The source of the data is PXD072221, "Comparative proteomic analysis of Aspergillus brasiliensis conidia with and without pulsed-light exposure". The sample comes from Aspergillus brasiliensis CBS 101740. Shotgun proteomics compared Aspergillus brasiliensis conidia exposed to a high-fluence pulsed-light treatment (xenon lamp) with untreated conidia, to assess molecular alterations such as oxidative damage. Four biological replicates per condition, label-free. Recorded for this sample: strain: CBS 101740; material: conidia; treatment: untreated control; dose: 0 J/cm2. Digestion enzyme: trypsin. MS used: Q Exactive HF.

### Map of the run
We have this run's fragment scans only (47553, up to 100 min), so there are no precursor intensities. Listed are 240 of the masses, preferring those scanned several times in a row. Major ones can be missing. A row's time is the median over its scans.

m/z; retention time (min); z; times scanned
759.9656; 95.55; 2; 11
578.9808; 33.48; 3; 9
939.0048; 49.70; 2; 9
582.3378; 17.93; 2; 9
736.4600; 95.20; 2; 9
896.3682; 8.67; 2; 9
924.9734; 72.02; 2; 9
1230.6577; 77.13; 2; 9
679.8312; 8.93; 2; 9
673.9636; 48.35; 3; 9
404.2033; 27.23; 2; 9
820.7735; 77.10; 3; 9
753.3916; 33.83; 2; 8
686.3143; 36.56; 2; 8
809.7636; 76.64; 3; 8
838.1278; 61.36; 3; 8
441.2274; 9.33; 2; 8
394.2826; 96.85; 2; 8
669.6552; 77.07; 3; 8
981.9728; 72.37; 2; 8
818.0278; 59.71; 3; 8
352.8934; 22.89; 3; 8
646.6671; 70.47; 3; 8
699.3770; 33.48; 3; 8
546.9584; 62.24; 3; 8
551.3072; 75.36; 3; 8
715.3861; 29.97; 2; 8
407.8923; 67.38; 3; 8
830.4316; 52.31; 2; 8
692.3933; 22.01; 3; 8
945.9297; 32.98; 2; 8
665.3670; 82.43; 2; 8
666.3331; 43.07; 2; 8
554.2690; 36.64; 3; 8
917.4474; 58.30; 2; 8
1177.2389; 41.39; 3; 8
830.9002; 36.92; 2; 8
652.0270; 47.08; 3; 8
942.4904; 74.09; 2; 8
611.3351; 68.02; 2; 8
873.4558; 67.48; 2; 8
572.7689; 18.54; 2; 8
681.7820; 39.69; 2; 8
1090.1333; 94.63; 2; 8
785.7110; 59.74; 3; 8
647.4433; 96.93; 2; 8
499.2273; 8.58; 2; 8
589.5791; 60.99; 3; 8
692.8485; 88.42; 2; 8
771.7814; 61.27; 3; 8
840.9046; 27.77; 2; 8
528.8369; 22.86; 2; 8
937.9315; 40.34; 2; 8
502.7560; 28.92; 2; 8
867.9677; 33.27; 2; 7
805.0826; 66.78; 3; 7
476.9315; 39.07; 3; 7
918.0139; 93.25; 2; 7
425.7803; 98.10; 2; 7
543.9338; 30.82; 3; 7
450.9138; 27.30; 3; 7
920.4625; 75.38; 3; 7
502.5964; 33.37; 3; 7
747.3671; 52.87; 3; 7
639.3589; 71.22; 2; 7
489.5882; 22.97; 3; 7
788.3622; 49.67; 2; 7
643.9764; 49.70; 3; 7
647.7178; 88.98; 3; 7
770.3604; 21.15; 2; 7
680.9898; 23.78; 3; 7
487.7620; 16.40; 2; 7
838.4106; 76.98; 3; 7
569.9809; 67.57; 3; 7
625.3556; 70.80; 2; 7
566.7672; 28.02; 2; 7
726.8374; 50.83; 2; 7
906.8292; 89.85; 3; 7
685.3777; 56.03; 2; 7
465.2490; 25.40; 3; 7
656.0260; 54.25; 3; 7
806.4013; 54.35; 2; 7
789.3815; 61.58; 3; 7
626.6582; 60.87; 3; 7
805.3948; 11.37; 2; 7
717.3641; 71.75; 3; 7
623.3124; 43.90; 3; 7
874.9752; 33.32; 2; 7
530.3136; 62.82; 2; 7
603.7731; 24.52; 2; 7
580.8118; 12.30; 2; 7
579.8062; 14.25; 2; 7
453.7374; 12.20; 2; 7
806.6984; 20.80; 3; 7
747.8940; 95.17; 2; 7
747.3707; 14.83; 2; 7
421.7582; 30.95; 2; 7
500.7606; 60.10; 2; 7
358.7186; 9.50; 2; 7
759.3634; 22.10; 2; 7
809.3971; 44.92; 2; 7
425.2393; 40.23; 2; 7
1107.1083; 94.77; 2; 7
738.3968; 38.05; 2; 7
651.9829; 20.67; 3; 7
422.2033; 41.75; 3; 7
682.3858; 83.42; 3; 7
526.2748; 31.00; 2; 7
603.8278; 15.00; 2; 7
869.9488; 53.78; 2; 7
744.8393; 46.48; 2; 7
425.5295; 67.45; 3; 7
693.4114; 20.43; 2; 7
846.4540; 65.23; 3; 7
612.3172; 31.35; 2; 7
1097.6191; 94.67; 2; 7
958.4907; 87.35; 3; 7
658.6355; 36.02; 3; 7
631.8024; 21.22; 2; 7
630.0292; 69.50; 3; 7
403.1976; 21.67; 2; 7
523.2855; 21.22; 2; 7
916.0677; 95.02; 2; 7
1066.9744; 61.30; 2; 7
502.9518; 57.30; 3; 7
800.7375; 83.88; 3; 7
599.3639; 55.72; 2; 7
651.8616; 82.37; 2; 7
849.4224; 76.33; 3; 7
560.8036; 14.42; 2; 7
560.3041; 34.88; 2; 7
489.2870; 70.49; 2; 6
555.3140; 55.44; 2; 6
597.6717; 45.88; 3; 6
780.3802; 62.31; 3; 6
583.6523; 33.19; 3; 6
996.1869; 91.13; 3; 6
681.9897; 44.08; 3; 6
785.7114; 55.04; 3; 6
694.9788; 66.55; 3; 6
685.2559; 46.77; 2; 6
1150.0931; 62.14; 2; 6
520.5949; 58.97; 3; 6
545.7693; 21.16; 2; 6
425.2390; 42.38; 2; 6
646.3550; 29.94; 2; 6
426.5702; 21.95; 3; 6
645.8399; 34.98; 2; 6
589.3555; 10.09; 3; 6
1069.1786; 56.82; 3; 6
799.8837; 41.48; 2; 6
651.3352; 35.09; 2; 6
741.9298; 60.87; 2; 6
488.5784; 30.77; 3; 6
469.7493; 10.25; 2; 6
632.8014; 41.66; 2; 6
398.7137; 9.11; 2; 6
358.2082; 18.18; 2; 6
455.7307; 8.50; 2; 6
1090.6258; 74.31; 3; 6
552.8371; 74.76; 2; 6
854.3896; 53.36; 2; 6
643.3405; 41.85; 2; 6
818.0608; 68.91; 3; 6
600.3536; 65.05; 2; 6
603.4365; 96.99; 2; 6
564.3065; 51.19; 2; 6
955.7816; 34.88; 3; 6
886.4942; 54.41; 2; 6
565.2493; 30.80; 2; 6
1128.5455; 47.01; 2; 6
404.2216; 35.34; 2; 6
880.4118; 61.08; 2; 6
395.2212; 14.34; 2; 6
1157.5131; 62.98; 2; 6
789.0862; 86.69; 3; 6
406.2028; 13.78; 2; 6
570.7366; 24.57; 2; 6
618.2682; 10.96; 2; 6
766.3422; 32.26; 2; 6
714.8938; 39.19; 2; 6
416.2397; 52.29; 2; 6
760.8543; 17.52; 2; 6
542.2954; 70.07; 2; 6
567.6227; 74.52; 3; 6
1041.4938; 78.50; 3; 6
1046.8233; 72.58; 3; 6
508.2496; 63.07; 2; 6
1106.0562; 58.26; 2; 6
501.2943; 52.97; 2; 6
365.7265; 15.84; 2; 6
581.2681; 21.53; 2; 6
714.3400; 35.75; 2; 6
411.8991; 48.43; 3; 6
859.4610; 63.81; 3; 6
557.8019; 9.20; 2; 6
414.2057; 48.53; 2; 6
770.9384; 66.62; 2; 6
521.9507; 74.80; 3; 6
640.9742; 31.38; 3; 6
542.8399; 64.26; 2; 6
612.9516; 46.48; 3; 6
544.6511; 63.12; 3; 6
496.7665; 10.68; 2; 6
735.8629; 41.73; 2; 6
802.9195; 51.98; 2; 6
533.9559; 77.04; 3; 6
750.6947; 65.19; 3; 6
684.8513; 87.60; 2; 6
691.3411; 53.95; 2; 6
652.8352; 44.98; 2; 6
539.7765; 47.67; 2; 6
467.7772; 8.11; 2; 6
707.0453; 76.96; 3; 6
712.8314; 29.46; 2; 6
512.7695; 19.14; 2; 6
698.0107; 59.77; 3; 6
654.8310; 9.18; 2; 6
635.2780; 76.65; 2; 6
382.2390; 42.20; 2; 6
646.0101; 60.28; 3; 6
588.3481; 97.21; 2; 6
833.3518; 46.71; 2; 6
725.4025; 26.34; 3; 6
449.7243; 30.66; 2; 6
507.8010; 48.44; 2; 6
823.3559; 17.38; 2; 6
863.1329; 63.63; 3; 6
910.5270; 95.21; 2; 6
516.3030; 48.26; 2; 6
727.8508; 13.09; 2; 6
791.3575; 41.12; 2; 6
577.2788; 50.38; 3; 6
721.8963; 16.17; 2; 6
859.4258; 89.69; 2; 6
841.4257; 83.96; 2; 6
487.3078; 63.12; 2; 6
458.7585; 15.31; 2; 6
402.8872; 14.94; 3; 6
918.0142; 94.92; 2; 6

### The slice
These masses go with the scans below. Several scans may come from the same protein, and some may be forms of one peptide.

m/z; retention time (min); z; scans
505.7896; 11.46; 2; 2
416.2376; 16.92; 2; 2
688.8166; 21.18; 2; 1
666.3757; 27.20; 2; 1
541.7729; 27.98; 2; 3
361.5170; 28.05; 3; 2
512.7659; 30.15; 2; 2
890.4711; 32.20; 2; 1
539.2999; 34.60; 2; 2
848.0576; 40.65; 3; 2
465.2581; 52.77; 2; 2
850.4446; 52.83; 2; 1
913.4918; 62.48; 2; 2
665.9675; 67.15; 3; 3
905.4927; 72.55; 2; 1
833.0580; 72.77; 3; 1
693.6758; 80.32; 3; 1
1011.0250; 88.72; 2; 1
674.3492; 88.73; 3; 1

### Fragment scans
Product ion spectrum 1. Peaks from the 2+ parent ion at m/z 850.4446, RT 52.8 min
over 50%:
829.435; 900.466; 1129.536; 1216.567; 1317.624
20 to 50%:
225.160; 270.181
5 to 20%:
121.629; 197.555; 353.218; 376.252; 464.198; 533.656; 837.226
Identified fragments:
- y8+, 829.435
- y9+ +A, 900.466
- y12+ +GGD, 1129.536
- y13+ +S, 1216.567
- y14+ +T, 1317.624
- b3+ +IGV, 270.181
ID: IGVLTSGGDAPGMNGVVR
Confidence: very likely
Next best: none
Source protein: ATP-dependent 6-phosphofructokinase (ASPBRDRAFT_58280, A0A1L9U9F6)

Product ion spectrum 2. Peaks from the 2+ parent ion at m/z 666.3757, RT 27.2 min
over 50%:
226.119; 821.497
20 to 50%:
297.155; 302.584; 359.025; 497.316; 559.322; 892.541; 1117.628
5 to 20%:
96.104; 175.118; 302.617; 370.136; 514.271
Identified fragments:
- y1+ +R, 175.118
- y4+ +PPK, 497.316
- y7+ +PVQ, 821.497
- y8+ +A, 892.541
- y10+ +PQ, 1117.628
- y10++, 559.322
- internal PQ, 226.119
- internal PQA, 297.155
ID: (+42.01)-ATPQAPVQPPKR
Confidence: very likely
Next best: none
Source protein: ATP-dependent 6-phosphofructokinase (ASPBRDRAFT_58280, A0A1L9U9F6)

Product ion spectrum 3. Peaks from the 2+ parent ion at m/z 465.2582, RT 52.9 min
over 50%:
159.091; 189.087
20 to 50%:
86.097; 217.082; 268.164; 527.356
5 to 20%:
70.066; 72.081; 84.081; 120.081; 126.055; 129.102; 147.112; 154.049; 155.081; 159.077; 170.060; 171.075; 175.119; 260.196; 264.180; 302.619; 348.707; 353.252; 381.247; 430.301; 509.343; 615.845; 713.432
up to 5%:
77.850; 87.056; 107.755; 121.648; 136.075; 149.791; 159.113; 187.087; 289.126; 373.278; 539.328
Identified fragments:
- y1+ +K, 147.112
- y2+ +L, 260.196
- y3+ +L, 373.278
- y4+ +G, 430.301
- y5+ +P, 527.356
- y5++, 264.180
- y6+ +W, 713.432
- b2+ +SE, 217.082
- y1-H2O+, 129.102
- y6-NH3++, 348.707
- a2+, 189.087
- internal PG, 155.081
- internal PGL, 268.164
- internal PGLL, 381.247
- immonium P, 70.066
- immonium K-NH3, 84.081
- immonium L/I, 86.097
- immonium W, 159.091
ID: SEWPGLLK
Confidence: near certain
Next best: none
Source protein: ATP-dependent 6-phosphofructokinase (ASPBRDRAFT_58280, A0A1L9U9F6)

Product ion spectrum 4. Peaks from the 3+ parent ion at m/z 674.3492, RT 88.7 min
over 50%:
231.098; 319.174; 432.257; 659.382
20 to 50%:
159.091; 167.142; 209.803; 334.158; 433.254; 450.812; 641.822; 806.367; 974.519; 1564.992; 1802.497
Identified fragments:
- y3+ +SGR, 319.174
- y4+ +L, 432.257
- y6+ +NI, 659.382
- y9+ +DTV, 974.519
- b2+ +TE, 231.098
- b6+, 806.367
- immonium W, 159.091
ID: TEFWLELQDTVNILSGR
Confidence: very likely
Next best: none
Source protein: ATP-dependent 6-phosphofructokinase (ASPBRDRAFT_58280, A0A1L9U9F6)

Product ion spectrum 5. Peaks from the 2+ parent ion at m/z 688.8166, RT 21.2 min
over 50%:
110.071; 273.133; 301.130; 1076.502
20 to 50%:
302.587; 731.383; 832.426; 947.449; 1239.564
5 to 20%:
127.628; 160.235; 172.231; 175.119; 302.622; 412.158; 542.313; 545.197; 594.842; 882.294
Identified fragments:
- y1+ +R, 175.119
- y6+, 731.383
- y7+ +T, 832.426
- y8+ +D, 947.449
- y9+ +E, 1076.502
- y10+ +Y, 1239.564
- b2+ +HY, 301.130
- b4+ +ED, 545.197
- b3-H2O+, 412.158
- a2+, 273.133
- immonium H, 110.071
ID: HYEDTPIC(+57.02)SVR
Confidence: near certain
Next best: none
Source protein: ATP-dependent 6-phosphofructokinase (ASPBRDRAFT_58280, A0A1L9U9F6)

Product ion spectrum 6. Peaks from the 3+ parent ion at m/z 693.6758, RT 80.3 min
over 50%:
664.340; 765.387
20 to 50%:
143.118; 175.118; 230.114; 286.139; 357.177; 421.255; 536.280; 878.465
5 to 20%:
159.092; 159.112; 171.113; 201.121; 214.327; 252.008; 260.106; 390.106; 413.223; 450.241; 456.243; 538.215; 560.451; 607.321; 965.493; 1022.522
Identified fragments:
- y1+ +R, 175.118
- y3+ +VF, 421.255
- y4+ +D, 536.280
- y5+ +A, 607.321
- y6+ +G, 664.340
- y7+ +T, 765.387
- y8+ +L, 878.465
- y9+ +S, 965.493
- y10+ +G, 1022.522
- b2+ +GI, 171.113
- b3+ +D, 286.139
- b4+ +A, 357.177
- a2+, 143.118
- internal SL, 201.121
- internal TGA, 230.114
- internal VC(+57.02), 260.106
- internal C(+57.02)GGD, 390.106
ID: GIDALVVC(+57.02)GGDGSLTGADVFR
Confidence: near certain
Next best: none
Source protein: ATP-dependent 6-phosphofructokinase (ASPBRDRAFT_58280, A0A1L9U9F6)

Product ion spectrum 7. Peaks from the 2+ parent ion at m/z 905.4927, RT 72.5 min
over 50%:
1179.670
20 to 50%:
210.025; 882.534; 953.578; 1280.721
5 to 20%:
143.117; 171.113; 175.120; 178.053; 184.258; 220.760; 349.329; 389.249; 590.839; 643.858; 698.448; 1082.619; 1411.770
Identified fragments:
- y1+ +R, 175.120
- y3+ +TI, 389.249
- y6+ +PVI, 698.448
- y8+ +PS, 882.534
- y9+ +A, 953.578
- y10+ +E, 1082.619
- y11+ +P, 1179.670
- y12+ +T, 1280.721
- y13+ +M, 1411.770
- b2+ +AV, 171.113
- a2+, 143.117
ID: AVLDMTPEAPSPVITIR
Confidence: near certain
Next best: none
Source protein: ATP-dependent 6-phosphofructokinase (ASPBRDRAFT_58280, A0A1L9U9F6)

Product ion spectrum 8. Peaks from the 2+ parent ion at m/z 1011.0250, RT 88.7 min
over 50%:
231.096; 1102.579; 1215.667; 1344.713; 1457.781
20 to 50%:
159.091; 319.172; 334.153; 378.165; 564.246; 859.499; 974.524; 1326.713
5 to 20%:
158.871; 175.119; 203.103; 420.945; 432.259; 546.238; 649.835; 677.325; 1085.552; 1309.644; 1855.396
The same neutral mass as scan 4, in a different charge state and at about the same time. The peaks in common include that scan's b2+, y3+, y4+ and y9+.
Identified fragments:
- y1+ +R, 175.119
- y3+ +SG, 319.172
- y4+ +L, 432.259
- y8+, 859.499
- y9+ +D, 974.524
- y10+ +Q, 1102.579
- y11+ +L, 1215.667
- y12+ +E, 1344.713
- y13+ +L, 1457.781
- b2+ +TE, 231.096
- b3+ +F, 378.165
- b4+ +W, 564.246
- b5+ +L, 677.325
- y10-NH3+, 1085.552
- y12-H2O+, 1326.713
- b4-H2O+, 546.238
- a2+, 203.103
- internal FW, 334.153
- immonium W, 159.091
ID: TEFWLELQDTVNILSGR
Confidence: near certain
Next best: none
Source protein: ATP-dependent 6-phosphofructokinase (ASPBRDRAFT_58280, A0A1L9U9F6)

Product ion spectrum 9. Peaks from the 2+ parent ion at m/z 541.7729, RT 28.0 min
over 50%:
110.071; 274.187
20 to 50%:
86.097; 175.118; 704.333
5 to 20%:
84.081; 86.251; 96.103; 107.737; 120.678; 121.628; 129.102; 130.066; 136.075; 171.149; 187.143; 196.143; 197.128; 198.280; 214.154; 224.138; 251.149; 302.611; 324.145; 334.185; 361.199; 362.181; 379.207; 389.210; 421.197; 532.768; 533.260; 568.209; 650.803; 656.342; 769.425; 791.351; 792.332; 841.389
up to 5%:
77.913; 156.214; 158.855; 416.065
Identified fragments:
- y1+ +R, 175.118
- y2+ +V, 274.187
- y3+ +D, 389.210
- y5+ +WE, 704.333
- y6+ +H, 841.389
- y6++, 421.197
- b3+ +QLH, 379.207
- b2-H2O+, 224.138
- b3-H2O+, 361.199
- b3-NH3+, 362.181
- b6-H2O+, 791.351
- b6-NH3+, 792.332
- a2+, 214.154
- prec-H2O++, 532.768
- prec-NH3++, 533.260
- internal LH, 251.149
- internal HW, 324.145
- internal HWED, 568.209
- immonium L/I, 86.097
- immonium H, 110.071
ID: QLHWEDVR
Confidence: near certain
Next best: none
Source protein: ATP-dependent 6-phosphofructokinase (ASPBRDRAFT_58280, A0A1L9U9F6)

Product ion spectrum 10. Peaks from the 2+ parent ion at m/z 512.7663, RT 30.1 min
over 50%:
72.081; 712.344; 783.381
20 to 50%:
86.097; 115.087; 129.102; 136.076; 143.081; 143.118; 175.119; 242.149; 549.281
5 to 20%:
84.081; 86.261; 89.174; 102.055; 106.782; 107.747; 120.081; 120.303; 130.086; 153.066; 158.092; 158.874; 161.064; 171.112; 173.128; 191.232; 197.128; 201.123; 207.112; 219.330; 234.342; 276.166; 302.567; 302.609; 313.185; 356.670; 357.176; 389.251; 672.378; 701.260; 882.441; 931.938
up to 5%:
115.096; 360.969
Identified fragments:
- y1+ +R, 175.119
- y2+ +T, 276.166
- y3+ +L, 389.251
- y4+ +C(+57.02), 549.281
- y5+ +Y, 712.344
- y6+ +A, 783.381
- y7+ +V, 882.441
- b2+ +AA, 143.081
- b3+ +V, 242.149
- b4+ +A, 313.185
- y1-NH3+, 158.092
- a2+, 115.087
- internal AV-CO, 143.118
- internal AV, 171.112
- immonium V, 72.081
- immonium L/I, 86.097
- immonium Y, 136.076
ID: AAVAYC(+57.02)LTR
Confidence: near certain
Next best: none
Source protein: ATP-dependent 6-phosphofructokinase (ASPBRDRAFT_58280, A0A1L9U9F6)

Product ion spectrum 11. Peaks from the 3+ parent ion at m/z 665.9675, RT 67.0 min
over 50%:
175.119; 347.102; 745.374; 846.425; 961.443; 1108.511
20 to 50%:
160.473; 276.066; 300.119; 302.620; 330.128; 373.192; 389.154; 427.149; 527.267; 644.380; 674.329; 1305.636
Identified fragments:
- y1+ +R, 175.119
- y4+ +SHQ, 527.267
- y5+ +F, 674.329
- y6+ +A, 745.374
- y6++, 373.192
- y7+ +T, 846.425
- y8+ +D, 961.443
- y9+ +F, 1108.511
- b3+ +IC(+57.02)D, 389.154
- internal C(+57.02)D, 276.066
- internal VDD, 330.128
- internal C(+57.02)DA, 347.102
ID: IC(+57.02)DAVDDVFDTAFSHQR
Confidence: near certain
Next best: none
Source protein: ATP-dependent 6-phosphofructokinase (ASPBRDRAFT_58280, A0A1L9U9F6)

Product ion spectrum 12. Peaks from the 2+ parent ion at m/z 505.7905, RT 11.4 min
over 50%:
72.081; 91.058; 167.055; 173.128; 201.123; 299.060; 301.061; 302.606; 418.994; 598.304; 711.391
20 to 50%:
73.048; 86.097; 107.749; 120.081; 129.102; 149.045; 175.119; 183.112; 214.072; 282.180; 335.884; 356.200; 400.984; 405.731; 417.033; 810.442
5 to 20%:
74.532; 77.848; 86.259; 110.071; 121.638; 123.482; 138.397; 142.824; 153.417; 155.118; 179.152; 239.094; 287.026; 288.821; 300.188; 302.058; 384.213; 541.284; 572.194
Identified fragments:
- y1+ +R, 175.119
- y4+ +HTQ, 541.284
- y5+ +G, 598.304
- y6+ +L, 711.391
- y6++, 356.200
- y7++ +V, 405.731
- b2+ +VT, 201.123
- b3+ +V, 300.188
- b2-H2O+, 183.112
- b3-H2O+, 282.180
- a2+, 173.128
- immonium V, 72.081
- immonium L/I, 86.097
- immonium H, 110.071
ID: VTVLGHTQR
Confidence: near certain
Next best: none
Source protein: ATP-dependent 6-phosphofructokinase (ASPBRDRAFT_58280, A0A1L9U9F6)

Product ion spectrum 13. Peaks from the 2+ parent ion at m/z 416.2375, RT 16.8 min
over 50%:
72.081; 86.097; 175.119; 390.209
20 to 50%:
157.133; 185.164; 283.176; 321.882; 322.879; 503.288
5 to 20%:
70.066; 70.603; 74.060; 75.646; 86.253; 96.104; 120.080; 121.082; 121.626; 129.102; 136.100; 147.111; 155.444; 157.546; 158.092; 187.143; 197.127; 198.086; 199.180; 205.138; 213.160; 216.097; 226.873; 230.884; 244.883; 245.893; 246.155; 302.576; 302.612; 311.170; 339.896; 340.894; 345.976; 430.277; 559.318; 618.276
Identified fragments:
- y1+ +R, 175.119
- y2+ +A, 246.155
- y4+ +GS, 390.209
- y5+ +I, 503.288
- b3+ +GGT, 216.097
- y1-NH3+, 158.092
- b3-H2O+, 198.086
- b4-H2O+, 311.170
- immonium T, 74.060
- immonium L/I, 86.097
ID: GGTLIGSAR
Confidence: near certain
Next best: none
Source protein: ATP-dependent 6-phosphofructokinase (ASPBRDRAFT_58280, A0A1L9U9F6)

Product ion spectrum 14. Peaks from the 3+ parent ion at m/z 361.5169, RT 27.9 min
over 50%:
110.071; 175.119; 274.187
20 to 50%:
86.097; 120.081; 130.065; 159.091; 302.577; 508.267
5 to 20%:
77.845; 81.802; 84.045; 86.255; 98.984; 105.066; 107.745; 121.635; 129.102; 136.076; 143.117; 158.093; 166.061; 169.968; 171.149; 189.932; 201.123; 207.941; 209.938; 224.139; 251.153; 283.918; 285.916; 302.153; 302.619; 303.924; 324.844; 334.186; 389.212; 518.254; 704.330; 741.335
The same neutral mass as scan 9, in a different charge state and at about the same time. Recurring here: scan 9's y1+, y2+, y3+ and y5+.
Identified fragments:
- y1+ +R, 175.119
- y2+ +V, 274.187
- y3+ +D, 389.212
- y4+ +E, 518.254
- y5+ +W, 704.330
- y1-NH3+, 158.093
- b2-H2O+, 224.139
- immonium E-H2O, 84.045
- immonium L/I, 86.097
- immonium H, 110.071
- immonium W, 159.091
ID: QLHWEDVR
Confidence: near certain
Next best: none
Source protein: ATP-dependent 6-phosphofructokinase (ASPBRDRAFT_58280, A0A1L9U9F6)

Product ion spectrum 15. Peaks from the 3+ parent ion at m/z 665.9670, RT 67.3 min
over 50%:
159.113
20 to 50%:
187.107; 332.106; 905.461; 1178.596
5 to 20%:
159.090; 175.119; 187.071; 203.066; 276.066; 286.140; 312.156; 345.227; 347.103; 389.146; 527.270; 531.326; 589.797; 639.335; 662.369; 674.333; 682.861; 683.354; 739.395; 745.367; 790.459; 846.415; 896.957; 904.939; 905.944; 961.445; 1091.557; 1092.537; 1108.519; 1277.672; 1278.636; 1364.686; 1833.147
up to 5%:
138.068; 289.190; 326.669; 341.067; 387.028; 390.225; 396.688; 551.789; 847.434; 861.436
Same precursor as scan 11 and at about the same time. Recurring here: that scan's b3+, y1+, y4+, y5+, y6+, y7+, y8+ and y9+.
Identified fragments:
- y1+ +R, 175.119
- y4+ +SHQ, 527.270
- y5+ +F, 674.333
- y6+ +A, 745.367
- y7+ +T, 846.415
- y8+ +D, 961.445
- y9+ +F, 1108.519
- b3+ +IC(+57.02)D, 389.146
ID: IC(+57.02)DAVDDVFDTAFSHQR
Confidence: very likely
Next best: none
Source protein: ATP-dependent 6-phosphofructokinase (ASPBRDRAFT_58280, A0A1L9U9F6)

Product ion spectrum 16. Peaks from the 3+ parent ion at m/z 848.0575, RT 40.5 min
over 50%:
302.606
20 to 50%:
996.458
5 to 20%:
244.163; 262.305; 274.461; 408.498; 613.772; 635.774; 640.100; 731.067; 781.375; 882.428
Identified fragments:
- y2+ +PK, 244.163
- y7+, 781.375
- y8+ +T, 882.428
- y9+ +N, 996.458
- b10++, 635.774
ID: DSEFKEYHFSYINTSTPDHPK
Confidence: very likely
Next best: none
Source protein: ATP-dependent 6-phosphofructokinase (ASPBRDRAFT_58280, A0A1L9U9F6)

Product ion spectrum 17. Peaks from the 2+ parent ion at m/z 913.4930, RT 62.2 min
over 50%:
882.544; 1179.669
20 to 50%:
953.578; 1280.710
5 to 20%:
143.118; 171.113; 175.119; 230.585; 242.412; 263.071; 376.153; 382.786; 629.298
Compared with scan 7, this peptide measures about 16.00 Da heavier. The peaks in common include scan 7's b2+, y1+, y8+, y9+, y11+ and y12+.
Identified fragments:
- y1+ +R, 175.119
- y8+, 882.544
- y9+ +A, 953.578
- y11+ +PE, 1179.669
- y12+ +T, 1280.710
- b2+ +AV, 171.113
- b6-H2O+, 629.298
- a2+, 143.118
- internal DM(+15.99), 263.071
- internal LDM(+15.99), 376.153
ID: AVLDM(+15.99)TPEAPSPVITIR
Confidence: very likely
Next best: none
Source protein: ATP-dependent 6-phosphofructokinase (ASPBRDRAFT_58280, A0A1L9U9F6)

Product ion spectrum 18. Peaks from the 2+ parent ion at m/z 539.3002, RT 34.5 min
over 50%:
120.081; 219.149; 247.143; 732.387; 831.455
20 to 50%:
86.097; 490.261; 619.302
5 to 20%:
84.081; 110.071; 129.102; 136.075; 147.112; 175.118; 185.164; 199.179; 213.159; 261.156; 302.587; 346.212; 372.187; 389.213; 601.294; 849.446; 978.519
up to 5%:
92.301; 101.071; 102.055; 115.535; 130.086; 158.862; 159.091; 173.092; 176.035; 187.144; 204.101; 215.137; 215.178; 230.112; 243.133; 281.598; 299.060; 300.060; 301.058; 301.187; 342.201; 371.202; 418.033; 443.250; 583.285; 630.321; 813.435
Identified fragments:
- y1+ +K, 147.112
- y3+ +GG, 261.156
- y4+ +Q, 389.213
- y5+ +T, 490.261
- y6+ +E, 619.302
- y7+ +I, 732.387
- y8+ +V, 831.455
- y9+ +F, 978.519
- b2+ +VF, 247.143
- b3+ +V, 346.212
- y1-H2O+, 129.102
- y1-NH3+, 130.086
- y4-H2O+, 371.202
- y4-NH3+, 372.187
- y6-H2O+, 601.294
- a2+, 219.149
- internal VI-CO, 185.164
- internal VI, 213.159
- internal IE-CO, 215.137
- internal TQ, 230.112
- internal IE, 243.133
- internal VIE, 342.201
- internal VIET, 443.250
- immonium K-NH3, 84.081
- immonium L/I, 86.097
- immonium Q, 101.071
- immonium E, 102.055
- immonium F, 120.081
ID: VFVIETQGGK
Confidence: near certain
Next best: none
Source protein: ATP-dependent 6-phosphofructokinase (ASPBRDRAFT_58280, A0A1L9U9F6)

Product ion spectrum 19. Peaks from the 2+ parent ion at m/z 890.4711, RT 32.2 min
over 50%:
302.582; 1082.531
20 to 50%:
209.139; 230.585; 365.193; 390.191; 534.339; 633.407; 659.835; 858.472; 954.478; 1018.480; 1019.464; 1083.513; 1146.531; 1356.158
Identified fragments:
- y10+, 1018.480
- y12+ +GA, 1146.531
- b5+, 534.339
- b6+ +V, 633.407
- y10-CH4SO+, 954.478
- y12-CH4SO+, 1082.531
- internal HVGA, 365.193
ID: IGIIHVGAPAGGM(+15.99)NQATR at M+1
Confidence: toss-up
Next best: none
Source protein: ATP-dependent 6-phosphofructokinase (ASPBRDRAFT_58280, A0A1L9U9F6), if the peptide is right

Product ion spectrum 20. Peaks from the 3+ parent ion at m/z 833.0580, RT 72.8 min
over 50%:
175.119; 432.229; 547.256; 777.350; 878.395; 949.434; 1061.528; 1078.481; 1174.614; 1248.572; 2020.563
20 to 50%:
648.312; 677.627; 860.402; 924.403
Identified fragments:
- y1+ +R, 175.119
- y3+ +WA, 432.229
- y4+ +D, 547.256
- y5+ +T, 648.312
- y6+ +E, 777.350
- y7+ +T, 878.395
- y8+ +A, 949.434
- y9+ +E, 1078.481
- y11+ +GL, 1248.572
- y7-H2O+, 860.402
- y18-H2O++, 924.403
ID: GSQVLFSPM(+15.99)GGATGLEATETDWAR
Confidence: very likely
Next best: none
Source protein: ATP-dependent 6-phosphofructokinase (ASPBRDRAFT_58280, A0A1L9U9F6)

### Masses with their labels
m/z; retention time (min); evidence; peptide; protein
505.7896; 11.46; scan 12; VTVLGHTQR; ATP-dependent 6-phosphofructokinase (A0A1L9U9F6)
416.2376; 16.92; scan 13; GGTLIGSAR; ATP-dependent 6-phosphofructokinase (A0A1L9U9F6)
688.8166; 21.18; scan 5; HYEDTPIC(+57.02)SVR; ATP-dependent 6-phosphofructokinase (A0A1L9U9F6)
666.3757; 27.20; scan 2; (+42.01)-ATPQAPVQPPKR; ATP-dependent 6-phosphofructokinase (A0A1L9U9F6)
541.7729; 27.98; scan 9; QLHWEDVR; ATP-dependent 6-phosphofructokinase (A0A1L9U9F6)
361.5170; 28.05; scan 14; QLHWEDVR; ATP-dependent 6-phosphofructokinase (A0A1L9U9F6)
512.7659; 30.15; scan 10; AAVAYC(+57.02)LTR; ATP-dependent 6-phosphofructokinase (A0A1L9U9F6)
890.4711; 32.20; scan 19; IGIIHVGAPAGGM(+15.99)NQATR at M+1 (uncertain); ATP-dependent 6-phosphofructokinase (A0A1L9U9F6), if the peptide is right
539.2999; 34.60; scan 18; VFVIETQGGK; ATP-dependent 6-phosphofructokinase (A0A1L9U9F6)
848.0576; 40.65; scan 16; DSEFKEYHFSYINTSTPDHPK; ATP-dependent 6-phosphofructokinase (A0A1L9U9F6)
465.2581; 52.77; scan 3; SEWPGLLK; ATP-dependent 6-phosphofructokinase (A0A1L9U9F6)
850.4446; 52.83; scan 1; IGVLTSGGDAPGMNGVVR; ATP-dependent 6-phosphofructokinase (A0A1L9U9F6)
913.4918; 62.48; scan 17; AVLDM(+15.99)TPEAPSPVITIR; ATP-dependent 6-phosphofructokinase (A0A1L9U9F6)
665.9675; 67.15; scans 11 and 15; IC(+57.02)DAVDDVFDTAFSHQR; ATP-dependent 6-phosphofructokinase (A0A1L9U9F6)
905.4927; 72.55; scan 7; AVLDMTPEAPSPVITIR; ATP-dependent 6-phosphofructokinase (A0A1L9U9F6)
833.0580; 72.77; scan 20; GSQVLFSPM(+15.99)GGATGLEATETDWAR; ATP-dependent 6-phosphofructokinase (A0A1L9U9F6)
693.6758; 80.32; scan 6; GIDALVVC(+57.02)GGDGSLTGADVFR; ATP-dependent 6-phosphofructokinase (A0A1L9U9F6)
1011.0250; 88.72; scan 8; TEFWLELQDTVNILSGR; ATP-dependent 6-phosphofructokinase (A0A1L9U9F6)
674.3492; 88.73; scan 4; TEFWLELQDTVNILSGR; ATP-dependent 6-phosphofructokinase (A0A1L9U9F6)

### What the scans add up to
- Scans 1, 2, 3, 4, 5, 6, 7, 8, 9, 10, 11, 12, 13, 14, 15, 16, 17, 18 and 20: 15 peptides of ATP-dependent 6-phosphofructokinase (ASPBRDRAFT_58280, A0A1L9U9F6). These scans cover residues 2-13, 16-33, 65-72, 78-86, 107-135, 183-199, 292-300, 322-338, 374-394, 423-431, 448-458, 576-585, 725-748 and 753-769 of its 783 residues. Scan 19 may belong here too.